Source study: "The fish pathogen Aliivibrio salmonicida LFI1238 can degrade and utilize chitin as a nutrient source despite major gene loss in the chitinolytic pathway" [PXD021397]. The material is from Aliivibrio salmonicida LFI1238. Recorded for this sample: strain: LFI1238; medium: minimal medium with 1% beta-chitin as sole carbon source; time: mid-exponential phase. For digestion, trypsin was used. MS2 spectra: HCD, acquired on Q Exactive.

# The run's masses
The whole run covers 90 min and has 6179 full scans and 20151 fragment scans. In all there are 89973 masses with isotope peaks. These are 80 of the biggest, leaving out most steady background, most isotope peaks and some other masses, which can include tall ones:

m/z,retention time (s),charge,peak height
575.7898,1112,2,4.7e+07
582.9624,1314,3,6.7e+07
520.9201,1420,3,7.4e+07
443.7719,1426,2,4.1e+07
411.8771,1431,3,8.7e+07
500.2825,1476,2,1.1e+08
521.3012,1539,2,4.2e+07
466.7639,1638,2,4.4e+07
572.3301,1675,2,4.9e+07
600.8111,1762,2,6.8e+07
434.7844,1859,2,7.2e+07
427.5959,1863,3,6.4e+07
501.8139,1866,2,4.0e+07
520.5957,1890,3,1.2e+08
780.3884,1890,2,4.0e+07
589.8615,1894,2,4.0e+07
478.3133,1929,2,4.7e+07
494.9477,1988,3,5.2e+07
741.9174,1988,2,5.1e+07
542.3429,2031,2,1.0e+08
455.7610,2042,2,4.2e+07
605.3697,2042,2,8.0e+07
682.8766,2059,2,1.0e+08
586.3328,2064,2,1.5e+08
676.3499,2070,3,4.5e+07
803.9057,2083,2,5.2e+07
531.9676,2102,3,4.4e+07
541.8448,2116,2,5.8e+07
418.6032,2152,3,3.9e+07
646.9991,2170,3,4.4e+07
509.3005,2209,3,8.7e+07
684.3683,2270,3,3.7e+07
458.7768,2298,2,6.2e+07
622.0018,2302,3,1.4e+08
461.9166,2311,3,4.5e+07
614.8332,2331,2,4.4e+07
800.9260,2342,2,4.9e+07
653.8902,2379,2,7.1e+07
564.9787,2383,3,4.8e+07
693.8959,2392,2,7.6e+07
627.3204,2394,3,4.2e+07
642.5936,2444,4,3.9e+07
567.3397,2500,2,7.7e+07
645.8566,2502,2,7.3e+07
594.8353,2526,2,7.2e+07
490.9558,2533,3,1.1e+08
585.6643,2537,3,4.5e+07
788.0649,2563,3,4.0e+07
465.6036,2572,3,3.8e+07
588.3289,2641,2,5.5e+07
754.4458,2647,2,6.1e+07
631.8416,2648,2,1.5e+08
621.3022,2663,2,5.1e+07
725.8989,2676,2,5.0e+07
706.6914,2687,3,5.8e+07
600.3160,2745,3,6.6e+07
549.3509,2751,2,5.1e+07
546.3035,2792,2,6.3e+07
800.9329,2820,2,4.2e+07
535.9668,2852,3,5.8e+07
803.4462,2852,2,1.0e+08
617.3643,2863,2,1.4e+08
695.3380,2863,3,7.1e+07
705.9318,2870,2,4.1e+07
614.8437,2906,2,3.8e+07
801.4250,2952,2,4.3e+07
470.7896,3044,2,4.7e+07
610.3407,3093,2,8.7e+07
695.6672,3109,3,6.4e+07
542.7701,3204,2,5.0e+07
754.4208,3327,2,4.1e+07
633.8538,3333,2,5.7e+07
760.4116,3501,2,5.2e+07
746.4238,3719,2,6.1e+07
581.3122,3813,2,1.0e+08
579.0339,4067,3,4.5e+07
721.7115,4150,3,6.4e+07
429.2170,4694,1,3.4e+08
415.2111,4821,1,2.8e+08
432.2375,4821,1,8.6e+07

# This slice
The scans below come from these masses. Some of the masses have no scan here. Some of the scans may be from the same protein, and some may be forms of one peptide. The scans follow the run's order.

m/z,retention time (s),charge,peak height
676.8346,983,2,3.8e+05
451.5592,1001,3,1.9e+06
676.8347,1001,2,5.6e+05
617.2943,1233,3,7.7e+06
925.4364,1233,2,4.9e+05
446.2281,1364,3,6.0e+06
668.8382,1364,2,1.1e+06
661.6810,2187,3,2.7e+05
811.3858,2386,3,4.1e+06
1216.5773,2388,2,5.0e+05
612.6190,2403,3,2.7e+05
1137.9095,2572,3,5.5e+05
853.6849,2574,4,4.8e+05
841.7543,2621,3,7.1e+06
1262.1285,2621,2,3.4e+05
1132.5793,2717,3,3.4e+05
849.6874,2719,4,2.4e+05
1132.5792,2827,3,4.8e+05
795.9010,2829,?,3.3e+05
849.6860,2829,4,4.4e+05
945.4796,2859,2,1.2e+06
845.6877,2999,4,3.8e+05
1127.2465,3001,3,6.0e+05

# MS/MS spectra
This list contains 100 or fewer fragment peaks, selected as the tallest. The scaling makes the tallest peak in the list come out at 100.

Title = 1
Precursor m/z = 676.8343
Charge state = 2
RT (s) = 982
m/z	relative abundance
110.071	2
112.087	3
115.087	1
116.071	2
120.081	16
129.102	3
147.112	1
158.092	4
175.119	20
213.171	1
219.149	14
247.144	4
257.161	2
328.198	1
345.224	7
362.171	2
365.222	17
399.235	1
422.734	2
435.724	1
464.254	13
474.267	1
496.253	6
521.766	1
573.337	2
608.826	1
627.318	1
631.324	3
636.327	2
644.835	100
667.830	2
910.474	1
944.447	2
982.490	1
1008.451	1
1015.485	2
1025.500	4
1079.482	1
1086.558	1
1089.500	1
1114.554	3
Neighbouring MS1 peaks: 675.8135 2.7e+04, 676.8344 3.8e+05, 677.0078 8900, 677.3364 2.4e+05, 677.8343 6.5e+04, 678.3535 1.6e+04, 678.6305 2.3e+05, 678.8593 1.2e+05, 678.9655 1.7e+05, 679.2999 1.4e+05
Peptide candidates:
1. FVDM(+15.99)DRVEAVR | 0.99
Annotated peaks: precursor-CH4SO²⁺ 644.84; y_1 175.12; y_6²⁺ 365.22; imm(F) 120.08; a_2 219.15; y_8-CH4SO²⁺ 464.25; y_3 345.22; y_8²⁺ 496.25; b_2 247.14; y_1-NH3 158.09; b_10-CH4SO 1114.55; imm(R-NH3) 112.09; precursor-H2O²⁺ 667.83; b_8-CH4SO 944.45; y_5 573.34; y_7²⁺ 422.73; b_9-CH4SO 1015.49; y_2-NH3 257.16; b_3 362.17; y_9-NH3 1089.50; b_8 1008.45; y_3-NH3 328.20; b_9 1079.48; y_4 474.27

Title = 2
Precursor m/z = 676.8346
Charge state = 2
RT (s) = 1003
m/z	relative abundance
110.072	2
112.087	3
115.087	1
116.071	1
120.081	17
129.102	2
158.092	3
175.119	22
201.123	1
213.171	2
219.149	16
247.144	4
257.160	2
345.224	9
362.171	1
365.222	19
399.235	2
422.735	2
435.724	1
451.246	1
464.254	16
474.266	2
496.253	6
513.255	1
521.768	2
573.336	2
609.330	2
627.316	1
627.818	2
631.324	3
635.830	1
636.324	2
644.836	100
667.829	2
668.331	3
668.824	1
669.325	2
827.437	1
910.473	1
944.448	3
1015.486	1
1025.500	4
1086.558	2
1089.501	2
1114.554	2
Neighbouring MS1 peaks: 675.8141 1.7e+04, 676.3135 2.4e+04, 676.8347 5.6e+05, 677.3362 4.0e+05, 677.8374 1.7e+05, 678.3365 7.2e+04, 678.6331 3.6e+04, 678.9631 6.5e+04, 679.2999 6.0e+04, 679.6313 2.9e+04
The same precursor as scan 1 and at about the same time. Shared peaks include that scan's b_3, y_1, y_3, y_4, y_5, y_6²⁺, y_7²⁺ and y_8²⁺.
Peptide candidates:
1. FVDM(+15.99)DRVEAVR | 0.99
Annotated peaks: precursor-CH4SO²⁺ 644.84; y_1 175.12; y_6²⁺ 365.22; imm(F) 120.08; y_8-CH4SO²⁺ 464.25; a_2 219.15; y_3 345.22; y_8²⁺ 496.25; b_2 247.14; b_8-CH4SO 944.45; y_1-NH3 158.09; imm(R-NH3) 112.09; precursor-H2O²⁺ isotope 668.33; y_5 573.34; y_7²⁺ 422.74; precursor-H2O²⁺ 667.83; y_4 474.27; b_10-CH4SO 1114.55; y_9-NH3 1089.50; y_2-NH3 257.16; b_3 362.17; b_9-CH4SO 1015.49; y_7-NH3 827.44

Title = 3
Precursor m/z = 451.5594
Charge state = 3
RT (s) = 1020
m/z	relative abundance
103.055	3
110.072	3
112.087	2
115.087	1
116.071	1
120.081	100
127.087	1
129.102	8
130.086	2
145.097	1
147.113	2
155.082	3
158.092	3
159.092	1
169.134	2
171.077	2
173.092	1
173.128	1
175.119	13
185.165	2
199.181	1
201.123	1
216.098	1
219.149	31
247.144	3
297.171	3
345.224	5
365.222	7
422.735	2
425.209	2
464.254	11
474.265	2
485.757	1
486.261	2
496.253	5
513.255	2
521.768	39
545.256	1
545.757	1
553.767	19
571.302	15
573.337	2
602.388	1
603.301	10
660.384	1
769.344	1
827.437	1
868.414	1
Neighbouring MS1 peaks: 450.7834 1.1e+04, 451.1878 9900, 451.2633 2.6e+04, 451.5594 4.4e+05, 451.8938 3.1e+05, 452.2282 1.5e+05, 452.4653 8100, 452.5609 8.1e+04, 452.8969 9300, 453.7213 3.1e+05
The same neutral mass as scan 2, in a different charge state and at about the same time. Recurring here: that scan's b_2, y_1, y_3, y_4, y_5, y_6²⁺, y_7²⁺ and y_8²⁺.
Peptide candidates:
1. FVDM(+15.99)DRVEAVR | 0.99
Annotated peaks: imm(F) 120.08; y_9-CH4SO²⁺ 521.77; a_2 219.15; y_9²⁺ 553.77; y_10-CH4SO²⁺ 571.30; y_1 175.12; y_8-CH4SO²⁺ 464.25; y_10²⁺ 603.30; y_6²⁺ 365.22; y_8²⁺ 496.25; y_3 345.22; b_2 247.14; y_1-NH3 158.09; y_5 573.34; y_7²⁺ 422.74; y_4 474.27; imm(R-NH3) 112.09; y_7-NH3 827.44; y_9-NH3²⁺ isotope 545.76; y_9-NH3²⁺ 545.26

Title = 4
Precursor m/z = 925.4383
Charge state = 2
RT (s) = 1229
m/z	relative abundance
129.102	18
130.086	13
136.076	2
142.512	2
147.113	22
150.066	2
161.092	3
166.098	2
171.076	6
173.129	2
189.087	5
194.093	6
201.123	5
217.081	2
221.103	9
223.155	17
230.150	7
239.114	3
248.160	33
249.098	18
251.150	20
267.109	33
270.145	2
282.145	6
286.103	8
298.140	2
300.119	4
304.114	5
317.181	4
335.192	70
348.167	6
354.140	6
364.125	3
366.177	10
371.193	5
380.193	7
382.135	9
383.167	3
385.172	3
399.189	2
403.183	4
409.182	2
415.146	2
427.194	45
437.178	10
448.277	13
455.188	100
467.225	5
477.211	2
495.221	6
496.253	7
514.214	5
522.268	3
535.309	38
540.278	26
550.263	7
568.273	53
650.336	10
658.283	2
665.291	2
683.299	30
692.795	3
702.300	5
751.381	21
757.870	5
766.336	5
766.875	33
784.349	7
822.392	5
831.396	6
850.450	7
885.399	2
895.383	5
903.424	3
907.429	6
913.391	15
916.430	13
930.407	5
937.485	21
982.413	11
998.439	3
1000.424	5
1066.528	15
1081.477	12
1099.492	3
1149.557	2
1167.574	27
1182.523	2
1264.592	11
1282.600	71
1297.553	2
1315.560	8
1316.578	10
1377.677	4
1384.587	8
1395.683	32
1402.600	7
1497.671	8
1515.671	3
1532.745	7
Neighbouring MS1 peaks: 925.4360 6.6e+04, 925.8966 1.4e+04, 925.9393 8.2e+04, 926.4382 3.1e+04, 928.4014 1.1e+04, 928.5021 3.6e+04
Peptide candidates:
1. TSEHIDTESVTDSISTK | 0.99
Annotated peaks: b_4 455.19; y_12 1282.60; y_3 335.19; b_5 568.27; a_4 427.19; y_5 535.31; y_14²⁺ 766.88; internal-EH 267.11; y_2 248.16; y_13 1395.68; b_6 683.30; y_11 1167.57; a_5 540.28; y_1 147.11; y_9 937.49; y_7 751.38; internal-HI 251.15; internal-EH-H2O 249.10; y_1-H2O 129.10; internal-HI-CO 223.16; b_8 913.39; y_10 1066.53; y_4 448.28; y_1-NH3 130.09; precursor-H2O²⁺ 916.43; b_10-H2O 1081.48; b_9-H2O 982.41; y_12-H2O 1264.59; b_4-H2O 437.18; internal-HID 366.18; y_6 650.34; b_12 1315.56; internal-TDS-H2O 286.10; b_14-H2O 1497.67; b_13-H2O 1384.59; y_8 850.45; internal-EHI 380.19; y_2-H2O 230.15; b_7 784.35; b_13 1402.60; b_5-H2O 550.26; y_14 1532.75; y_15²⁺ 831.40; internal-SEH 354.14; internal-EHID 495.22; b_2-H2O 171.08; internal-VT 201.12; b_8-H2O 895.38; b_9 1000.42; y_14-H2O²⁺ 757.87; b_2 189.09; y_15-H2O²⁺ 822.39; internal-TDS 304.11; b_7-H2O 766.34; internal-SEHI 467.23; y_13-H2O 1377.68; b_3-H2O 300.12; internal-SVTD 403.18; y_3-H2O 317.18; b_10 1099.49; internal-EH-CO 239.11; b_13-H2O²⁺ 692.80; a_2 161.09; b_14 1515.67; b_12-H2O 1297.55; b_6-H2O 665.29; y_11-H2O 1149.56; internal-SE 217.08; internal-VT-CO 173.13; b_11-H2O 1182.52; b_12²⁺ 658.28; a_8 885.40

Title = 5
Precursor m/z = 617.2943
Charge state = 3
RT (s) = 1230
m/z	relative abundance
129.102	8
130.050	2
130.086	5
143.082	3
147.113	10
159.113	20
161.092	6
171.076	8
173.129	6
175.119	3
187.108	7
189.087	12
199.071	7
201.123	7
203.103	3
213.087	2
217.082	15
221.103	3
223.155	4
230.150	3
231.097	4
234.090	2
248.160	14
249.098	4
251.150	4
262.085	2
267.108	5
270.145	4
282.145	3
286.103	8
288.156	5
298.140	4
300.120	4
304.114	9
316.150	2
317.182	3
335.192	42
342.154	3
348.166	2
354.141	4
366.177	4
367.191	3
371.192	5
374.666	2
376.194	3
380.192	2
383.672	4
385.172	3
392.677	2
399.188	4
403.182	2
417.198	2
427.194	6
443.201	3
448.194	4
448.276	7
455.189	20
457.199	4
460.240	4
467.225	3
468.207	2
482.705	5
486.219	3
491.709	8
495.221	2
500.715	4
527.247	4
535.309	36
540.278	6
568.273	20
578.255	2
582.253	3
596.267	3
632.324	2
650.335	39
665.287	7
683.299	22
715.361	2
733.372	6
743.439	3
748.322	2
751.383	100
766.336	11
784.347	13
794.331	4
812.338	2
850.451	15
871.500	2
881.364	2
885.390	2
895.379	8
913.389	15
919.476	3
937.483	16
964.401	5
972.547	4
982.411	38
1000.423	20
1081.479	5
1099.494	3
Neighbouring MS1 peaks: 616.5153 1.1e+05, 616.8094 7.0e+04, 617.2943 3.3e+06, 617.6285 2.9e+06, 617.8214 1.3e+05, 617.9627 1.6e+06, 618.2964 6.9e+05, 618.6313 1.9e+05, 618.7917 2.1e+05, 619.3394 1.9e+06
The same neutral mass as scan 4, in a different charge state and at about the same time. Shared peaks include that scan's y_2, y_3, y_4, y_5, y_6, y_7, y_8 and y_9.
Peptide candidates:
1. TSEHIDTESVTDSISTK | 0.99
Annotated peaks: y_7 751.38; y_3 335.19; y_6 650.34; b_9-H2O 982.41; y_5 535.31; b_6 683.30; internal-SV-CO 159.11; b_4 455.19; b_9 1000.42; b_5 568.27; y_9 937.48; internal-SE 217.08; b_8 913.39; y_8 850.45; y_2 248.16; b_7 784.35; b_2 189.09; b_7-H2O 766.34; y_1 147.11; internal-TDS 304.11; b_9-H2O²⁺ 491.71; internal-TDS-H2O 286.10; y_1-H2O 129.10; b_8-H2O 895.38; b_2-H2O 171.08; y_4 448.28; internal-SV 187.11; internal-VT 201.12; internal-SE-H2O 199.07; b_6-H2O 665.29; a_4 427.19; internal-VT-CO 173.13; y_7-H2O 733.37; a_2 161.09; a_5 540.28; internal-EH 267.11; y_1-NH3 130.09; internal-SVT 288.16; b_10-H2O 1081.48; y_9-H2O²⁺ 460.24; internal-HID 366.18; internal-SEH 354.14; internal-HI 251.15; internal-HI-CO 223.16; b_7-H2O²⁺ 383.67; internal-EH-H2O 249.10; internal-SVT-H2O 270.15; b_8-H2O²⁺ 448.19; b_3-H2O 300.12; internal-TE 231.10; b_8²⁺ 457.20; b_9²⁺ 500.72; internal-ESV-H2O 298.14; internal-SEHI 467.23; y_3-H2O 317.18; y_7-H2O²⁺ 367.19; b_6²⁺ 342.15; y_9-H2O 919.48; y_7²⁺ 376.19; y_2-H2O 230.15; internal-TE-CO 203.10; b_10 1099.49; b_7²⁺ 392.68; y_6-H2O 632.32; internal-EHID 495.22; internal-SVTD 403.18; internal-TESV 417.20; internal-EHI 380.19; internal-ESV 316.15; internal-TE-H2O 213.09; a_8 885.39

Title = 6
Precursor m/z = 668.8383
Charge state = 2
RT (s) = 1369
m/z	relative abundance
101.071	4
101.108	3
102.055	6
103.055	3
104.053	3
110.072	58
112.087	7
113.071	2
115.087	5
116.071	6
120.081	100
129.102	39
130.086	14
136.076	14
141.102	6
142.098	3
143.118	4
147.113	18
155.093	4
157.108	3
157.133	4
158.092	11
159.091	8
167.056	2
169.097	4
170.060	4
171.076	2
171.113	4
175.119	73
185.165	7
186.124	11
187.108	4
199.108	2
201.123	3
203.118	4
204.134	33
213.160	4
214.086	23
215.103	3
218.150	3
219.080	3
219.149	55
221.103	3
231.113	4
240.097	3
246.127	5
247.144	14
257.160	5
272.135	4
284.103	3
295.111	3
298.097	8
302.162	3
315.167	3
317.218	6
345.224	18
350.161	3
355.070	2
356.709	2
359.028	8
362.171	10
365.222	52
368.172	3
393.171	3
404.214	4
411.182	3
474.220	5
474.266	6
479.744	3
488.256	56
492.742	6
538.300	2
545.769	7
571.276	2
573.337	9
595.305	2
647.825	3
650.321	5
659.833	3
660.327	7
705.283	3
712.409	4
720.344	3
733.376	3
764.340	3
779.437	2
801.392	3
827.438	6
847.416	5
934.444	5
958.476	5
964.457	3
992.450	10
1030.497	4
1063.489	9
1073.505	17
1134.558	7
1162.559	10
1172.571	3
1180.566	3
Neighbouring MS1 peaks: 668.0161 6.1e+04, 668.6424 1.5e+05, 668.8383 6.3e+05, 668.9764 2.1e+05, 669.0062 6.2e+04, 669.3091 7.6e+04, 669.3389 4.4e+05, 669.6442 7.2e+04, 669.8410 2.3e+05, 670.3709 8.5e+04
Relative to scan 1, the neutral mass is about 15.99 Da lighter. Recurring here: that scan's b_2, b_3, y_1, y_3, y_4, y_5 and y_6²⁺. Shifted by that mass, divided by the ion's charge: that scan's b_8 to 992.45, b_9 to 1063.49, y_8²⁺ to 488.26.
Peptide candidates:
1. FVDMDRVEAVR | 0.99
Annotated peaks: imm(F) 120.08; y_1 175.12; y_8²⁺ 488.26; a_2 219.15; y_6²⁺ 365.22; y_3 345.22; y_9-NH3 1073.51; b_2 247.14; y_1-NH3 158.09; b_10 1162.56; b_8 992.45; b_3 362.17; b_9 1063.49; y_5 573.34; a_10 1134.56; precursor-NH3²⁺ 660.33; imm(R-NH3) 112.09; y_9²⁺ 545.77; imm(E) 102.06; y_4 474.27; y_7-NH3 827.44; y_2-NH3 257.16; y_8-NH3 958.48; internal-AV 171.11; y_6-NH3 712.41; internal-VD-CO 187.11; internal-DR 272.14; internal-AV-CO 143.12; b_6 764.34; y_10-NH3 1172.57; imm(M) 104.05; precursor-H2O²⁺ 659.83; internal-VD 215.10; y_8-NH3²⁺ 479.74; y_1-H2O 157.11; a_8 964.46; y_6-NH3²⁺ 356.71; y_10²⁺ 595.31
Another precursor seems to contribute: FM(+15.99)HC(+57.02)LPAFHNDETALGK, charge 3, m/z 668.64; its peaks: y_1 147.11; y_2 204.13; b_2 295.11; y_3 317.22; b_5 705.28; y_7 733.38; y_8 847.42

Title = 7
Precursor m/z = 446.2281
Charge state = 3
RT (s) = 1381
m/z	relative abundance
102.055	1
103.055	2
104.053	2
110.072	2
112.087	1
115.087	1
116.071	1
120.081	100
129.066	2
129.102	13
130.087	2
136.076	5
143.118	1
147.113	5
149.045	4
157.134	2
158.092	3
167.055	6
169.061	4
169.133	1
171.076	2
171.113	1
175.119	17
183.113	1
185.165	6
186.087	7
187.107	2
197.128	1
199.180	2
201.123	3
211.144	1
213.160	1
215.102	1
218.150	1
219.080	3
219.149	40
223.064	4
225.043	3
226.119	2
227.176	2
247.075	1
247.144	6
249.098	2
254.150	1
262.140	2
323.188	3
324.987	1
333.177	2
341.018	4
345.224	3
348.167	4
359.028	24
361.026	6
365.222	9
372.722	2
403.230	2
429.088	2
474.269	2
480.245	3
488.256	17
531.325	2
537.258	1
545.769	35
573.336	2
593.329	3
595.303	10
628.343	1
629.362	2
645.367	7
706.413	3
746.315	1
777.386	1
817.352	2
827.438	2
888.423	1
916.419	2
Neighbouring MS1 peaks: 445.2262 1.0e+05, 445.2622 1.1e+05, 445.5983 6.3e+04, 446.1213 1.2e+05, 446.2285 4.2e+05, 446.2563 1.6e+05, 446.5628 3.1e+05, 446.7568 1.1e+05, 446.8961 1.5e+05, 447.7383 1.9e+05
The same neutral mass as scan 6, in a different charge state and at about the same time. Shared peaks include that scan's y_1, y_3, y_4, y_5, y_6²⁺, y_8²⁺, y_9²⁺ and y_10²⁺.
Peptide candidates:
1. FVDMDRVEAVR | 0.99
Annotated peaks: imm(F) 120.08; a_2 219.15; y_9²⁺ 545.77; y_1 175.12; y_8²⁺ 488.26; y_10²⁺ 595.30; y_6²⁺ 365.22; b_2 247.14; y_3 345.22; internal-DM-CO 219.08; y_1-NH3 158.09; y_5 573.34; internal-VD-CO 187.11; y_4 474.27; y_7-NH3 827.44; imm(M) 104.05; y_9-NH3²⁺ 537.26; imm(R-NH3) 112.09; internal-VD 215.10; internal-DM 247.08; internal-AV 171.11; internal-AV-CO 143.12; imm(E) 102.06

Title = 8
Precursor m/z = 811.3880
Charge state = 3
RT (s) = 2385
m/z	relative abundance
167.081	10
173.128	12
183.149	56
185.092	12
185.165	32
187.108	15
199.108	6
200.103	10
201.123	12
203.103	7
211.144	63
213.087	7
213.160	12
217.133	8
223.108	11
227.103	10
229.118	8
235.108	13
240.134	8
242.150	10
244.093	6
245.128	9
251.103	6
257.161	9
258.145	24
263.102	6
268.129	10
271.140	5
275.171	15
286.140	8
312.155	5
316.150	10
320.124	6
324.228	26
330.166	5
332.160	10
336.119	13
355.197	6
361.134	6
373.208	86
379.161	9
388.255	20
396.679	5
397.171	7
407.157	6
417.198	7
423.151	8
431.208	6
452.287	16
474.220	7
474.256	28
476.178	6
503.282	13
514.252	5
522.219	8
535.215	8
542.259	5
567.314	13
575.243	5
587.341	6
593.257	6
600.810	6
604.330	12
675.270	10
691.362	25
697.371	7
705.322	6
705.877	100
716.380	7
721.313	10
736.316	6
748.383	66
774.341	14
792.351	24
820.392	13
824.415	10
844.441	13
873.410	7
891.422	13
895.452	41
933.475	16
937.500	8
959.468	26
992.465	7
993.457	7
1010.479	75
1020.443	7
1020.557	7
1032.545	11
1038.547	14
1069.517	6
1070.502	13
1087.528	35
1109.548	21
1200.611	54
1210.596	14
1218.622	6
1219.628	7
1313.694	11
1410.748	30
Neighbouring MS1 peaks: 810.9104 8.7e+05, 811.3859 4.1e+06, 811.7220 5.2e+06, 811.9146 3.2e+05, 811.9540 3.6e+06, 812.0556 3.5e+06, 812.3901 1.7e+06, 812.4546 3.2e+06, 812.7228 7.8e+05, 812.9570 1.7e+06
Peptide candidates:
1. VSYGDAQAVETTTVDFGSTDLQK | 0.99
Annotated peaks: y_9 1010.48; y_7 748.38; y_8 895.45; y_6 691.36; b_8 792.35; y_2-NH3 258.15; y_10 1109.55; y_3 388.26; y_2 275.17; b_2 187.11; y_11 1210.60; b_8-H2O 774.34; y_4 503.28; internal-YGD 336.12; b_9 891.42; y_5 604.33; internal-TVD 316.15; b_7 721.31; b_3-H2O 332.16; y_2-H2O 257.16; b_5 522.22; internal-SYGD 423.15; internal-TTVD 417.20; b_9-H2O 873.41; y_9-NH3 993.46; y_9-H2O 992.47; internal-GDA 244.09; internal-GSTD 361.13; internal-YGDA 407.16; internal-DFG 320.12; b_6 593.26; b_6-H2O 575.24; internal-VET 330.17; internal-VET-H2O 312.16; internal-AQA 271.14
Another precursor seems to contribute: LVPLLQDQELTPEK, charge 2, m/z 811.95; its peaks: b_2 213.16; y_3 373.21; y_4 474.26; y_5 587.34; y_6 716.38; y_7 844.44; y_8 959.47; y_9 1087.53; y_10 1200.61; y_11 1313.69; y_12 1410.75

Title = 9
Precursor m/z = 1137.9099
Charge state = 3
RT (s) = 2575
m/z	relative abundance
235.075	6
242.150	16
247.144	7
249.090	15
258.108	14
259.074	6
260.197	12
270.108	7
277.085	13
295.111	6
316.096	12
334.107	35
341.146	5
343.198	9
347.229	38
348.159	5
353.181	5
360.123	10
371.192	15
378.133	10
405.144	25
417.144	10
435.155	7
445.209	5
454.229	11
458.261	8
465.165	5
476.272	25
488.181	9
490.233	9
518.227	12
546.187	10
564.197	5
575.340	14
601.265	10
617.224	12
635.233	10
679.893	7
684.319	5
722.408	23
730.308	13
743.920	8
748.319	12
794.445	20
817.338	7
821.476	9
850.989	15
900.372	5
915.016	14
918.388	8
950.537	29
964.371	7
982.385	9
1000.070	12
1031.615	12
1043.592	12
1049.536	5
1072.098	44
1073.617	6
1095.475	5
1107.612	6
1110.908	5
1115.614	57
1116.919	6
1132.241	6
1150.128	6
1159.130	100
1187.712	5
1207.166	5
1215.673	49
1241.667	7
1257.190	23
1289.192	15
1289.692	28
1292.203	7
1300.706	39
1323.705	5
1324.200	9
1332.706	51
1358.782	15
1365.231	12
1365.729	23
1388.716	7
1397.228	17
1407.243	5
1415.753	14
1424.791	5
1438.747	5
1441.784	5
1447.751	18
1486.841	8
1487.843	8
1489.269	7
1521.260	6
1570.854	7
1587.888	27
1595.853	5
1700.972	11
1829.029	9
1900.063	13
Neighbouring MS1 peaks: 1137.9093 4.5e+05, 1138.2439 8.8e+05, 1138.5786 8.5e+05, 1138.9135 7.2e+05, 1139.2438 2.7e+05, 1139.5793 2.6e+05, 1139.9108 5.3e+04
Peptide candidates:
1. IAGEM(+15.99)TESM(+15.99)LSSGSVAQITQGNRPIVFVESIK | 0.99
Annotated peaks: y_22²⁺ 1159.13; y_21²⁺ 1115.61; y_25²⁺ 1332.71; y_23²⁺ 1215.67; y_20²⁺ 1072.10; y_25-CH4SO²⁺ 1300.71; y_3 347.23; internal-GEM(+15.99) 334.11; y_17²⁺ 950.54; y_24²⁺ isotope 1289.69; y_14 1587.89; internal-AGEM(+15.99) 405.14; y_4 476.27; y_24-CH4SO²⁺ 1257.19; y_6 722.41; y_26-CH4SO²⁺ isotope 1365.73; y_14²⁺ 794.45; y_27²⁺ 1447.75; y_26²⁺ 1397.23; b_3 242.15; y_12 1358.78; internal-M(+15.99)T 249.09; y_24²⁺ 1289.19; b_4 371.19; y_15²⁺ 850.99; y_16²⁺ 915.02; internal-AGE 258.11; y_27-CH4SO²⁺ 1415.75; y_5 575.34; b_7-H2O 730.31; y_17 1900.06; internal-EM(+15.99) 277.09; y_2 260.20; b_5 518.23; y_9 1031.62; internal-GEM(+15.99)-H2O 316.10; b_7 748.32; y_18²⁺ 1000.07; y_19²⁺ 1043.59; y_26-CH4SO²⁺ 1365.23; b_5-CH4SO 454.23; y_15 1700.97; b_6-H2O 601.27; internal-EM(+15.99)T 378.13; internal-EM(+15.99)T-H2O 360.12; b_9 982.39; a_5 490.23; y_7 821.48; a_4 343.20; y_25-NH3²⁺ 1324.20; y_16 1829.03; y_13²⁺ 743.92; b_9-CH4SO 918.39; y_4-H2O 458.26; y_13 isotope 1487.84; y_13 1486.84; internal-VF 247.14; internal-GEM(+15.99)T 435.16; b_9-H2O 964.37; y_26-NH3²⁺ 1388.72; y_12²⁺ 679.89; y_28-CH4SO²⁺ 1489.27; b_8-H2O 817.34; y_14-NH3 1570.85; y_22-H2O²⁺ 1150.13; y_28²⁺ 1521.26; internal-SM(+15.99) 235.08; precursor-NH3³⁺ 1132.24; internal-EM(+15.99)-H2O 259.07; internal-SM(+15.99)L 348.16; y_27-H2O²⁺ 1438.75; b_10 1095.48; b_4-H2O 353.18; b_7-CH4SO 684.32; y_25-H2O²⁺ 1323.71; internal-M(+15.99)TES 465.17; y_23-NH3²⁺ 1207.17; y_10 1187.71

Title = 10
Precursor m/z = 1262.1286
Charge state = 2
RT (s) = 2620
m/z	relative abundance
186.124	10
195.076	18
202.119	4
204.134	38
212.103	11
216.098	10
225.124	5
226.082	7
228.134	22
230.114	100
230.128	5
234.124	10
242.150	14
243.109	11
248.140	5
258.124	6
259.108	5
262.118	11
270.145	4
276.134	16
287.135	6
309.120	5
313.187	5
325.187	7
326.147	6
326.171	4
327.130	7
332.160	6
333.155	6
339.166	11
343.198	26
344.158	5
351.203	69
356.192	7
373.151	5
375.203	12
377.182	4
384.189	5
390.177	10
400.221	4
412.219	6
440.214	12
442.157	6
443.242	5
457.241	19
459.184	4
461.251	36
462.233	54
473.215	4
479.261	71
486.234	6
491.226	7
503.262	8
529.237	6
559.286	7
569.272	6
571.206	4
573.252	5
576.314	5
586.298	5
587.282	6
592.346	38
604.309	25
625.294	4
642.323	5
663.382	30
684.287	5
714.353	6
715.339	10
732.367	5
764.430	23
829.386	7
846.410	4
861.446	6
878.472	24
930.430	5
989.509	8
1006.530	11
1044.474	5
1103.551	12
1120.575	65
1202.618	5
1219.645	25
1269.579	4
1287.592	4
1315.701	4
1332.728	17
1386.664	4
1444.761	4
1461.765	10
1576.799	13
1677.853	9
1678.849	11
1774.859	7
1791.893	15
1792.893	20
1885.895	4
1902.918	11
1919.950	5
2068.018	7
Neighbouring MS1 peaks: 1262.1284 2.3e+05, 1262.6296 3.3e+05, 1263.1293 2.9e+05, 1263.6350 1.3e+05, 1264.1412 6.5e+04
Peptide candidates:
1. TQLNFQNTDELVNQNTAIQFGK | 0.99
Annotated peaks: b_2 230.11; y_4 479.26; y_3 351.20; y_10 1120.58; y_4-NH3 462.23; y_5 592.35; y_2 204.13; y_4-H2O 461.25; y_6 663.38; b_3 343.20; y_11 1219.65; b_5 604.31; y_8 878.47; y_7 764.43; internal-LN 228.13; y_16 isotope 1792.89; b_4 457.24; y_12 1332.73; internal-FQ 276.13; y_16 1791.89; internal-QL 242.15; y_14 1576.80; internal-LNF 375.20; y_10-NH3 1103.55; b_4-NH3 440.21; y_15 isotope 1678.85; internal-QN 243.11; y_9 1006.53; internal-NF 262.12; b_2-H2O 212.10; y_17-NH3 1902.92; internal-NFQ 390.18; internal-NT 216.10; y_13 1461.77; b_6-NH3 715.34; y_2-H2O 186.12; internal-NF-CO 234.12; y_15 1677.85; y_9-NH3 989.51; internal-QLNF 503.26; b_3-H2O 325.19; y_16-NH3 1774.86; internal-FQNT 491.23; internal-QLN 356.19; b_7-NH3 829.39; b_6-H2O 714.35; internal-QFG 333.16; b_5-NH3 587.28; internal-NTA 287.14; internal-QNT-H2O 326.15; y_8-NH3 861.45; internal-AIQ 313.19; a_5 576.31; b_6 732.37; internal-QNT 344.16; b_5-H2O 586.30; internal-FQ-CO 248.14; b_9-H2O 1044.47; b_8-NH3 930.43; y_17 1919.95; y_11-NH3 1202.62; b_7 846.41; internal-NTAI 400.22; b_12-NH3 1386.66; a_2 202.12; b_11-NH3 1287.59; internal-QNTD 459.18; y_12-NH3 1315.70; b_3-NH3 326.17

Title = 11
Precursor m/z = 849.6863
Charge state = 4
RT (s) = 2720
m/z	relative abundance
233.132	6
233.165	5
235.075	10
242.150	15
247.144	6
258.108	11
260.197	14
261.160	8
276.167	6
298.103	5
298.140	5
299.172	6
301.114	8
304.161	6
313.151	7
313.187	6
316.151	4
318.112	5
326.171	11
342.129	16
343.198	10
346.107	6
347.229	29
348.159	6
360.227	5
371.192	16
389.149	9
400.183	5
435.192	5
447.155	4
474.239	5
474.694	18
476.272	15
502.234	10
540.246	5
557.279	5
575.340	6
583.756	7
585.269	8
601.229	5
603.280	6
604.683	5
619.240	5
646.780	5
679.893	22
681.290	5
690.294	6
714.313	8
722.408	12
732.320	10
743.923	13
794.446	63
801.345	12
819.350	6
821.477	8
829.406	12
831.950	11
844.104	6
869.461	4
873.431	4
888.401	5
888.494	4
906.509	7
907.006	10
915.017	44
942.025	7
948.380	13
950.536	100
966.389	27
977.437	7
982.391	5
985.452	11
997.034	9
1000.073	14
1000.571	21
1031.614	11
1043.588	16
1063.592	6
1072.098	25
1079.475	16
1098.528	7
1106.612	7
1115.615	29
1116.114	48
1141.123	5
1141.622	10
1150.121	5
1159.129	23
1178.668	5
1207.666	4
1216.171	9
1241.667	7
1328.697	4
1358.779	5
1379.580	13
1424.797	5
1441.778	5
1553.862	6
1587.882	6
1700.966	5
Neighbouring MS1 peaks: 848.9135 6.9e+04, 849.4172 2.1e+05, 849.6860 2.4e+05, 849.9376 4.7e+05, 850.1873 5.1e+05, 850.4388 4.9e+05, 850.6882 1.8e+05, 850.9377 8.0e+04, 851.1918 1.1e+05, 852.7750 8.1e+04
Against scan 9, the neutral mass is about 15.99 Da lighter. Recurring here: that scan's y_15, y_16²⁺, y_17²⁺, y_18²⁺, y_19²⁺, y_20²⁺, y_21²⁺ and y_22²⁺. Moved by the same mass: scan 9's b_5 to 502.23, b_7 to 732.32, b_9 to 966.39, b_10 to 1079.48.
Peptide candidates:
1. IAGEMTESM(+15.99)LSSGSVAQITQGNRPIVFVESIK | 0.99
Annotated peaks: y_17²⁺ 950.54; y_14²⁺ 794.45; y_21²⁺ isotope 1116.11; y_16²⁺ 915.02; y_21²⁺ 1115.62; y_3 347.23; b_9 966.39; y_20²⁺ 1072.10; y_22²⁺ 1159.13; y_12²⁺ 679.89; y_18²⁺ isotope 1000.57; b_4 371.19; y_19²⁺ 1043.59; b_10 1079.48; y_4 476.27; b_3 242.15; y_18²⁺ 1000.07; y_2 260.20; y_13²⁺ 743.92; b_9-H2O 948.38; b_14-H2O 1379.58; y_6 722.41; b_8-H2O 801.35; internal-AGE 258.11; y_9 1031.61; b_7 732.32; a_4 343.20; b_5 502.23; y_16-NH3²⁺ isotope 907.01; internal-SM(+15.99) 235.08; internal-AGEM 389.15; b_6-H2O 585.27; y_7 821.48; b_7-H2O 714.31; y_16-NH3²⁺ 906.51; y_21-H2O²⁺ 1106.61; y_17-NH3²⁺ 942.03; y_5 575.34; y_14 1587.88; b_8 819.35; internal-VF 247.14; internal-SM(+15.99)L 348.16; internal-VAQ 299.17; internal-AQI 313.19; y_20-NH3²⁺ 1063.59; b_6 603.28; y_22-H2O²⁺ 1150.12; internal-IVF 360.23; internal-SM(+15.99)LS 435.19; internal-VES-H2O 298.14; a_5 474.24; y_15 1700.97; y_12 1358.78; internal-GEM 318.11; internal-VES 316.15

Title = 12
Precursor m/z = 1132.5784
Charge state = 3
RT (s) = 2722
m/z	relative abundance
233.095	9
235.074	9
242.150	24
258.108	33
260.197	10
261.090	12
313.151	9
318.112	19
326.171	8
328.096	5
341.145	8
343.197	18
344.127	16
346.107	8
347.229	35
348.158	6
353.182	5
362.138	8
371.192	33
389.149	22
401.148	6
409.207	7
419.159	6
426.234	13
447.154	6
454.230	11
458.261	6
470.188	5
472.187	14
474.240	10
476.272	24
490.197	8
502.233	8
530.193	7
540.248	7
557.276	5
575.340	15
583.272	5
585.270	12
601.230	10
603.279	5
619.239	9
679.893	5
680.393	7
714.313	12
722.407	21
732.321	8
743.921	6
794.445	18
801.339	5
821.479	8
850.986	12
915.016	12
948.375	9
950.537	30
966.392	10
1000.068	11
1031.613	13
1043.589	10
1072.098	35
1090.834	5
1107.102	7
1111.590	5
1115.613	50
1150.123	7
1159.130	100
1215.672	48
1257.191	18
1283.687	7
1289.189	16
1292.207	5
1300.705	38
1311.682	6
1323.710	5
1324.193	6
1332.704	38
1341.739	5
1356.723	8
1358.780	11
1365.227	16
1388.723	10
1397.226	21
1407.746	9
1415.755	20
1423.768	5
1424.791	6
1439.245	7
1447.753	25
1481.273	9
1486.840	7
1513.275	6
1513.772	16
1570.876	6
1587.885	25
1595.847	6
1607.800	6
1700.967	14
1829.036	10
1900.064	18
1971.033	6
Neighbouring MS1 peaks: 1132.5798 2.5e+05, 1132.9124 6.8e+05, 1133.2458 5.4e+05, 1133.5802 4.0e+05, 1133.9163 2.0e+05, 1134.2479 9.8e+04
Same neutral mass as scan 11, at another charge and at about the same time. Recurring here: that scan's y_15, y_16²⁺, y_17²⁺, y_18²⁺, y_19²⁺, y_20²⁺, y_21²⁺ and y_22²⁺.
Peptide candidates:
1. IAGEMTESM(+15.99)LSSGSVAQITQGNRPIVFVESIK | 0.99
Annotated peaks: y_22²⁺ 1159.13; y_21²⁺ 1115.61; y_23²⁺ 1215.67; y_25²⁺ 1332.70; y_25-CH4SO²⁺ 1300.71; y_20²⁺ 1072.10; y_3 347.23; internal-AGE 258.11; b_4 371.19; y_17²⁺ 950.54; y_27²⁺ 1447.75; y_14 1587.89; y_4 476.27; b_3 242.15; internal-AGEM 389.15; y_26²⁺ 1397.23; y_6 722.41; y_27-CH4SO²⁺ 1415.76; internal-GEM 318.11; y_24-CH4SO²⁺ 1257.19; y_14²⁺ 794.45; a_4 343.20; y_17 1900.06; y_28²⁺ isotope 1513.77; internal-EMT-H2O 344.13; y_26-CH4SO²⁺ 1365.23; y_24²⁺ 1289.19; y_5 575.34; y_15 1700.97; y_9 1031.61; b_6-H2O 585.27; b_7-H2O 714.31; y_15²⁺ 850.99; internal-EM 261.09; y_16²⁺ 915.02; y_12 1358.78; y_18²⁺ 1000.07; y_26-NH3²⁺ 1388.72; y_19²⁺ 1043.59; b_9 966.39; y_2 260.20; y_16 1829.04; a_5 474.24; internal-MT 233.10; y_28-CH4SO²⁺ 1481.27; internal-SM(+15.99) 235.07; b_9-H2O 948.38; b_5 502.23; b_7 732.32; internal-EMT 362.14; y_7 821.48; y_12²⁺ isotope 680.39; y_27-NH3²⁺ 1439.25; y_13 1486.84; y_22-H2O²⁺ 1150.12; y_21-NH3²⁺ 1107.10; internal-SM(+15.99)L 348.16; y_25-NH3²⁺ 1324.19; y_13²⁺ 743.92; internal-GEMT 419.16; y_28²⁺ 1513.28; y_4-H2O 458.26; y_25-H2O²⁺ 1323.71; b_6 603.28; b_8-H2O 801.34; y_12²⁺ 679.89; b_4-H2O 353.18

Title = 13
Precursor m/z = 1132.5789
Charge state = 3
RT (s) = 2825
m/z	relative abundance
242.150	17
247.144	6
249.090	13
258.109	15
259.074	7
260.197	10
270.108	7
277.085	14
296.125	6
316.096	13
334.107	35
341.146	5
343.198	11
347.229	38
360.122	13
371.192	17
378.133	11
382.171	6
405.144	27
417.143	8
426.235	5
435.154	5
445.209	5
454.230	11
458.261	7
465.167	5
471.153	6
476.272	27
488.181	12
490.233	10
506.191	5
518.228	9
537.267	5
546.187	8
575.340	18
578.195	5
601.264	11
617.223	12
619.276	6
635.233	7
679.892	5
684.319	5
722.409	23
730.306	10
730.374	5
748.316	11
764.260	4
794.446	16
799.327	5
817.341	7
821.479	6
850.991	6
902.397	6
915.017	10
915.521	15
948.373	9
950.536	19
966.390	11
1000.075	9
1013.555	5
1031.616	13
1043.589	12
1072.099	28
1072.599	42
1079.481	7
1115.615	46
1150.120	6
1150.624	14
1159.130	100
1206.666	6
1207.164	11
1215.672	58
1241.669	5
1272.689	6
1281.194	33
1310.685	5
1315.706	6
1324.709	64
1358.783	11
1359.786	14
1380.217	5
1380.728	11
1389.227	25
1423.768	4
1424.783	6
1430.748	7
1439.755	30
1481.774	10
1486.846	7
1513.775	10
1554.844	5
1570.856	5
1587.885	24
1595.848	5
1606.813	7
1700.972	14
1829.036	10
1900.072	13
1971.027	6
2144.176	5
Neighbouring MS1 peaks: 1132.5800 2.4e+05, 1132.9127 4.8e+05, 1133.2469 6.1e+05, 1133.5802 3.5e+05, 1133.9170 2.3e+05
The same neutral mass as scan 11, in a different charge state, but 2 min later. A modification may sit on another residue here, which would move the fragments between the two sites. Recurring here: that scan's y_15, y_16²⁺, y_17²⁺, y_18²⁺, y_19²⁺, y_20²⁺, y_21²⁺ and y_22²⁺.
Peptide candidates:
1. IAGEM(+15.99)TESMLSSGSVAQITQGNRPIVFVESIK | 0.99
Annotated peaks: y_22²⁺ 1159.13; y_25²⁺ 1324.71; y_23²⁺ 1215.67; y_21²⁺ 1115.62; y_20²⁺ isotope 1072.60; y_3 347.23; internal-GEM(+15.99) 334.11; y_24²⁺ 1281.19; y_27²⁺ 1439.76; y_20²⁺ 1072.10; internal-AGEM(+15.99) 405.14; y_4 476.27; y_26²⁺ 1389.23; y_14 1587.89; y_6 722.41; y_17²⁺ 950.54; y_5 575.34; b_3 242.15; b_4 371.19; y_14²⁺ 794.45; internal-AGE 258.11; y_16²⁺ isotope 915.52; y_15 1700.97; y_22-NH3²⁺ 1150.62; y_12 isotope 1359.79; internal-EM(+15.99) 277.09; internal-M(+15.99)T 249.09; internal-EM(+15.99)T-H2O 360.12; y_17 1900.07; internal-GEM(+15.99)-H2O 316.10; y_9 1031.62; y_19²⁺ 1043.59; b_6-H2O 601.26; y_12 1358.78; b_7 748.32; y_26-NH3²⁺ 1380.73; a_4 343.20; internal-EM(+15.99)T 378.13; b_9 966.39; y_23-NH3²⁺ 1207.16; b_5-CH4SO 454.23; y_2 260.20; y_16 1829.04; a_5 490.23; y_16²⁺ 915.02; b_7-H2O 730.31; b_9-H2O 948.37; b_5 518.23; y_18²⁺ 1000.08; b_8-H2O 817.34; internal-EM(+15.99)-H2O 259.07; y_27-H2O²⁺ 1430.75; y_13 1486.85; y_4-H2O 458.26; b_10 1079.48; internal-VF 247.14; y_15²⁺ 850.99; y_22-H2O²⁺ 1150.12; b_6 619.28; b_9-CH4SO 902.40; y_7 821.48; y_23-H2O²⁺ 1206.67; y_25-H2O²⁺ 1315.71; y_24-NH3²⁺ 1272.69; internal-GEM(+15.99)T 435.15; y_14-NH3 1570.86; y_26-H2O²⁺ 1380.22; y_12²⁺ 679.89; internal-M(+15.99)TES 465.17; b_7-CH4SO 684.32

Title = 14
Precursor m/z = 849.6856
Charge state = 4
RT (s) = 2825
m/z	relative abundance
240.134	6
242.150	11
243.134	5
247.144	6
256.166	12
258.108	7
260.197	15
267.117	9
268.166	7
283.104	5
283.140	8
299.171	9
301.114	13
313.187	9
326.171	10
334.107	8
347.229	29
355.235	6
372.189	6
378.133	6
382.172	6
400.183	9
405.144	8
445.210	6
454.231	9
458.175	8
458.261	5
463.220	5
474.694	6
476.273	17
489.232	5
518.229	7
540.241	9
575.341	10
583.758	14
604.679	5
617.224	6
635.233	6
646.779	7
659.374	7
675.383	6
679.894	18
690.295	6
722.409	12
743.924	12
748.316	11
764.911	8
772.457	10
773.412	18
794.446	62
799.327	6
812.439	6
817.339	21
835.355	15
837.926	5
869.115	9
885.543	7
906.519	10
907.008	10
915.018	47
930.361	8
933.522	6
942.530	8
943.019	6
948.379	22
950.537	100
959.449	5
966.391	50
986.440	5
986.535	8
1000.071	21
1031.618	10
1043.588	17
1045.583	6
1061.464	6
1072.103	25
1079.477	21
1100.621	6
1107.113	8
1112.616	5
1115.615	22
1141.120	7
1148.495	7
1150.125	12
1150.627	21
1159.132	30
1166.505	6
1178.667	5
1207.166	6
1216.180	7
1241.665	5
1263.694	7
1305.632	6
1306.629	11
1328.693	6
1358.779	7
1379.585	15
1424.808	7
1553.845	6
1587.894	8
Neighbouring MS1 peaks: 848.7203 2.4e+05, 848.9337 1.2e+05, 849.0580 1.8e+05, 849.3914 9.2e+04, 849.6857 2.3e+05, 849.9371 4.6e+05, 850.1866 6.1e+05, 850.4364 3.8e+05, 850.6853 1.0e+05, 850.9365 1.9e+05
Same neutral mass as scan 12, at another charge, but 2 min later. A modification may sit on another residue here, which would move the fragments between the two sites. Recurring here: scan 12's y_14²⁺, y_16²⁺, y_17²⁺, y_18²⁺, y_19²⁺, y_20²⁺, y_21²⁺ and y_22²⁺.
Peptide candidates:
1. IAGEM(+15.99)TESMLSSGSVAQITQGNRPIVFVESIK | 0.99
Annotated peaks: y_17²⁺ 950.54; y_14²⁺ 794.45; b_9 966.39; y_16²⁺ 915.02; y_22²⁺ 1159.13; y_3 347.23; y_20²⁺ 1072.10; y_21²⁺ 1115.62; b_9-H2O 948.38; b_8-H2O 817.34; y_22-NH3²⁺ 1150.63; b_10 1079.48; y_18²⁺ 1000.07; y_12²⁺ 679.89; y_19²⁺ 1043.59; y_4 476.27; b_14-H2O 1379.59; b_8 835.36; y_2 260.20; y_13²⁺ 743.92; y_22-H2O²⁺ 1150.13; y_6 722.41; b_7 748.32; b_3 242.15; y_5 575.34; y_9 1031.62; internal-AQI 313.19; b_5-CH4SO 454.23; internal-VAQ 299.17; y_14 1587.89; internal-GEM(+15.99) 334.11; internal-AGEM(+15.99) 405.14; y_12 1358.78; b_5 518.23; b_11-H2O 1148.50; internal-AGE 258.11; internal-VF 247.14; internal-EM(+15.99)T 378.13; y_23-NH3²⁺ 1207.17; b_10-H2O 1061.46; b_11 1166.51; y_4-H2O 458.26; internal-FVES 463.22

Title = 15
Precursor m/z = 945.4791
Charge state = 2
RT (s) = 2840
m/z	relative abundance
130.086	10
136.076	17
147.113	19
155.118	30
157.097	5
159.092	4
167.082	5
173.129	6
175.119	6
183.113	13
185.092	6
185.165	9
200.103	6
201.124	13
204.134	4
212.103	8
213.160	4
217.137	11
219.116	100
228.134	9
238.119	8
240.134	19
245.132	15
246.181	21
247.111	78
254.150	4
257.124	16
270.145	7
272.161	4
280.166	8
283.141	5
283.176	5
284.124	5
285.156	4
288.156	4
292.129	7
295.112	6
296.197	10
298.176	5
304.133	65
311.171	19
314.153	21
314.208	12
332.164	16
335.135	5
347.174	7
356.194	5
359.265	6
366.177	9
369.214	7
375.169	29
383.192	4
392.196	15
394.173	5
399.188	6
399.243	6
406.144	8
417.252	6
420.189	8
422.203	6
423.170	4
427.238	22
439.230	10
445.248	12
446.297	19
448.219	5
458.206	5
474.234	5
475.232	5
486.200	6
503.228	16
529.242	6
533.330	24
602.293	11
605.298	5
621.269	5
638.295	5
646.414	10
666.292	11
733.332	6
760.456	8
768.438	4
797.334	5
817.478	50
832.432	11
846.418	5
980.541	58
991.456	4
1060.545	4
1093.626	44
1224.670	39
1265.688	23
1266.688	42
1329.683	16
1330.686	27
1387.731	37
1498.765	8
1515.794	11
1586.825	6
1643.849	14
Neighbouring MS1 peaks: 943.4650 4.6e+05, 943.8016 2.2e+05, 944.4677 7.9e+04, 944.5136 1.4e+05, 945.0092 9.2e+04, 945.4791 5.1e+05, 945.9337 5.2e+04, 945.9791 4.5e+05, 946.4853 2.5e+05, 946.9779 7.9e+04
Peptide candidates:
1. M(+15.99)VGAQYMLYGNLSSIVK | 0.99
Annotated peaks: a_2 219.12; b_2 247.11; b_3 304.13; y_9 980.54; y_8 817.48; y_10 1093.63; y_11 1224.67; y_12 1387.73; b_4 375.17; y_5 533.33; y_2 246.18; b_3-CH4SO 240.13; b_4-CH4SO 311.17; y_1 147.11; y_4 446.30; imm(Y) 136.08; internal-GAQ 257.12; b_5 503.23; y_15 1643.85; b_2-CH4SO 183.11; internal-LS 201.12; b_6 666.29; y_13 1515.79; b_6-CH4SO 602.29; y_1-NH3 130.09; b_5-CH4SO 439.23; y_6 646.41; internal-NL 228.13; internal-IV-CO 185.17; y_7 760.46; y_13-NH3 1498.77; internal-GAQY 420.19; internal-LSS-H2O 270.15; internal-QY 292.13; a_4 347.17; b_7-CH4SO 733.33; y_3 359.27; internal-YM 295.11; internal-AQ 200.10; internal-LS-CO 173.13; b_5-NH3 486.20; y_14 1586.83; b_8-CH4SO 846.42; a_6 638.30; internal-VGAQ 356.19; internal-LYGN 448.22; b_7 797.33; a_5 475.23; internal-YGN 335.14; internal-VG 157.10; internal-IV 213.16; internal-GNL 285.16; internal-QYM 423.17; internal-LSS 288.16
Another precursor seems to contribute: MLSLIPTAEVPVTNM(+15.99)VR, charge 2, m/z 944.01; its peaks: y_1 175.12; b_2 245.13; b_3 332.16; b_4 445.25; y_7 832.43; y_9 1060.55; y_12 1329.68

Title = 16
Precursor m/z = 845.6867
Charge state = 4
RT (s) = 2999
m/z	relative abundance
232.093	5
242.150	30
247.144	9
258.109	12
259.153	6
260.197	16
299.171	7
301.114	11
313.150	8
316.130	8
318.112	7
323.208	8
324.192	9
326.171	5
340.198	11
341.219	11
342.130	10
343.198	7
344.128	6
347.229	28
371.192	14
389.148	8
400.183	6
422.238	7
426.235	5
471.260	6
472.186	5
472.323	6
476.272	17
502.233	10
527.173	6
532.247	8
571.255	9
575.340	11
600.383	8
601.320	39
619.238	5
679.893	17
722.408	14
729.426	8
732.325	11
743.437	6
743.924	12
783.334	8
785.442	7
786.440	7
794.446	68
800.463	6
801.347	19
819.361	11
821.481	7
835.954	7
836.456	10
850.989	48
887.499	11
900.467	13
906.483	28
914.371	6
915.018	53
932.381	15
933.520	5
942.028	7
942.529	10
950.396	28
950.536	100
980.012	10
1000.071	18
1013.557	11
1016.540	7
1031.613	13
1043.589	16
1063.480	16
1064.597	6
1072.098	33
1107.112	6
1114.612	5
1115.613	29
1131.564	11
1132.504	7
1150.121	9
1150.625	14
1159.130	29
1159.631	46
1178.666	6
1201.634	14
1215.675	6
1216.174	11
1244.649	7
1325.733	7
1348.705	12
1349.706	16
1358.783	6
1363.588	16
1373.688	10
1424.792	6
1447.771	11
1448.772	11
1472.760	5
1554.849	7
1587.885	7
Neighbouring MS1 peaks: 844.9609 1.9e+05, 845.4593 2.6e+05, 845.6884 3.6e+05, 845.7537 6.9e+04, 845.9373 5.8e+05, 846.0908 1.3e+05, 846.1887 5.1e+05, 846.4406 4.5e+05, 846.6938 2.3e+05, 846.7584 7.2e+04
Relative to scan 14, the neutral mass is about 16.00 Da lighter. The peaks in common include scan 14's y_14²⁺, y_16²⁺, y_17²⁺, y_18²⁺, y_19²⁺, y_20²⁺, y_21²⁺ and y_22²⁺. Moved by the same mass: scan 14's b_5 to 502.23, b_7 to 732.33, b_8 to 819.36, b_9 to 950.40, b_10 to 1063.48.
Peptide candidates:
1. IAGEMTESMLSSGSVAQITQGNRPIVFVESIK | 0.99
Annotated peaks: y_17²⁺ 950.54; y_14²⁺ 794.45; y_16²⁺ 915.02; y_15²⁺ 850.99; y_22²⁺ isotope 1159.63; y_20²⁺ 1072.10; b_3 242.15; y_21²⁺ 1115.61; y_22²⁺ 1159.13; y_3 347.23; b_9 950.40; b_8-H2O 801.35; y_18²⁺ 1000.07; y_12²⁺ 679.89; y_4 476.27; y_2 260.20; b_10 1063.48; y_19²⁺ 1043.59; b_14-H2O 1363.59; b_9-H2O 932.38; b_4 371.19; y_6 722.41; y_22-NH3²⁺ 1150.63; y_9 1031.61; y_13²⁺ 743.92; internal-AGE 258.11; b_8 819.36; y_23²⁺ isotope 1216.17; b_7 732.33; y_5 575.34; y_17-NH3²⁺ isotope 942.53; b_5 502.23; internal-VF 247.14; y_22-H2O²⁺ 1150.12; internal-AGEM 389.15; internal-GEM 318.11; y_7 821.48; y_17-NH3²⁺ 942.03; a_4 343.20; y_14 1587.89; internal-VAQ 299.17; y_14-H2O²⁺ 785.44; b_11-H2O 1132.50; y_12 1358.78; y_23²⁺ 1215.68; internal-SSG 232.09
Another precursor seems to contribute: QIVFSTIDALPEDLK, charge 2, m/z 844.96; its peaks: b_3 341.22; y_5 601.32; y_8 900.47; y_9 1013.56; y_11 1201.63; y_12 1348.71; y_13 1447.77

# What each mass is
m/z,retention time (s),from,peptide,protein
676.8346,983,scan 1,FVDM(+15.99)DRVEAVR,Penicillin-binding protein activator LpoB (B6EK33)
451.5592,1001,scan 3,FVDM(+15.99)DRVEAVR,Penicillin-binding protein activator LpoB (B6EK33)
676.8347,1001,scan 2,FVDM(+15.99)DRVEAVR,Penicillin-binding protein activator LpoB (B6EK33)
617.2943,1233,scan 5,TSEHIDTESVTDSISTK,Penicillin-binding protein activator LpoB (B6EK33)
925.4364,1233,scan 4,TSEHIDTESVTDSISTK,Penicillin-binding protein activator LpoB (B6EK33)
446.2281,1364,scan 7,FVDMDRVEAVR,Penicillin-binding protein activator LpoB (B6EK33)
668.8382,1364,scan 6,FVDMDRVEAVR,Penicillin-binding protein activator LpoB (B6EK33)
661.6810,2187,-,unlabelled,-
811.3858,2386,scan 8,VSYGDAQAVETTTVDFGSTDLQK,Penicillin-binding protein activator LpoB (B6EK33)
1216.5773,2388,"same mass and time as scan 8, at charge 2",VSYGDAQAVETTTVDFGSTDLQK,Penicillin-binding protein activator LpoB (B6EK33)
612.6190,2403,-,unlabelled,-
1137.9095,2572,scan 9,IAGEM(+15.99)TESM(+15.99)LSSGSVAQITQGNRPIVFVESIK,Penicillin-binding protein activator LpoB (B6EK33)
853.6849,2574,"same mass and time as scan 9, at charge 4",IAGEM(+15.99)TESM(+15.99)LSSGSVAQITQGNRPIVFVESIK,Penicillin-binding protein activator LpoB (B6EK33)
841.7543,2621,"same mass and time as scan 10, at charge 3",TQLNFQNTDELVNQNTAIQFGK,Penicillin-binding protein activator LpoB (B6EK33)
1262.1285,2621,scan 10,TQLNFQNTDELVNQNTAIQFGK,Penicillin-binding protein activator LpoB (B6EK33)
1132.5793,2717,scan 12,IAGEMTESM(+15.99)LSSGSVAQITQGNRPIVFVESIK,Penicillin-binding protein activator LpoB (B6EK33)
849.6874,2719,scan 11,IAGEMTESM(+15.99)LSSGSVAQITQGNRPIVFVESIK,Penicillin-binding protein activator LpoB (B6EK33)
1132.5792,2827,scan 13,IAGEM(+15.99)TESMLSSGSVAQITQGNRPIVFVESIK,Penicillin-binding protein activator LpoB (B6EK33)
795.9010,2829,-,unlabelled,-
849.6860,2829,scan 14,IAGEM(+15.99)TESMLSSGSVAQITQGNRPIVFVESIK,Penicillin-binding protein activator LpoB (B6EK33)
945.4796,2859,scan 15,M(+15.99)VGAQYMLYGNLSSIVK,Penicillin-binding protein activator LpoB (B6EK33)
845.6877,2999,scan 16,IAGEMTESMLSSGSVAQITQGNRPIVFVESIK,Penicillin-binding protein activator LpoB (B6EK33)
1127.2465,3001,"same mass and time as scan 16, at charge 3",IAGEMTESMLSSGSVAQITQGNRPIVFVESIK,Penicillin-binding protein activator LpoB (B6EK33)

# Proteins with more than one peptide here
- Scans 1, 2, 3, 4, 5, 6, 7, 8, 9, 10, 11, 12, 13, 14, 15 and 16: 6 peptides of Penicillin-binding protein activator LpoB (VSAL_I1298, B6EK33). These scans cover residues 22-76, 79-95 and 104-153 of its 196 residues.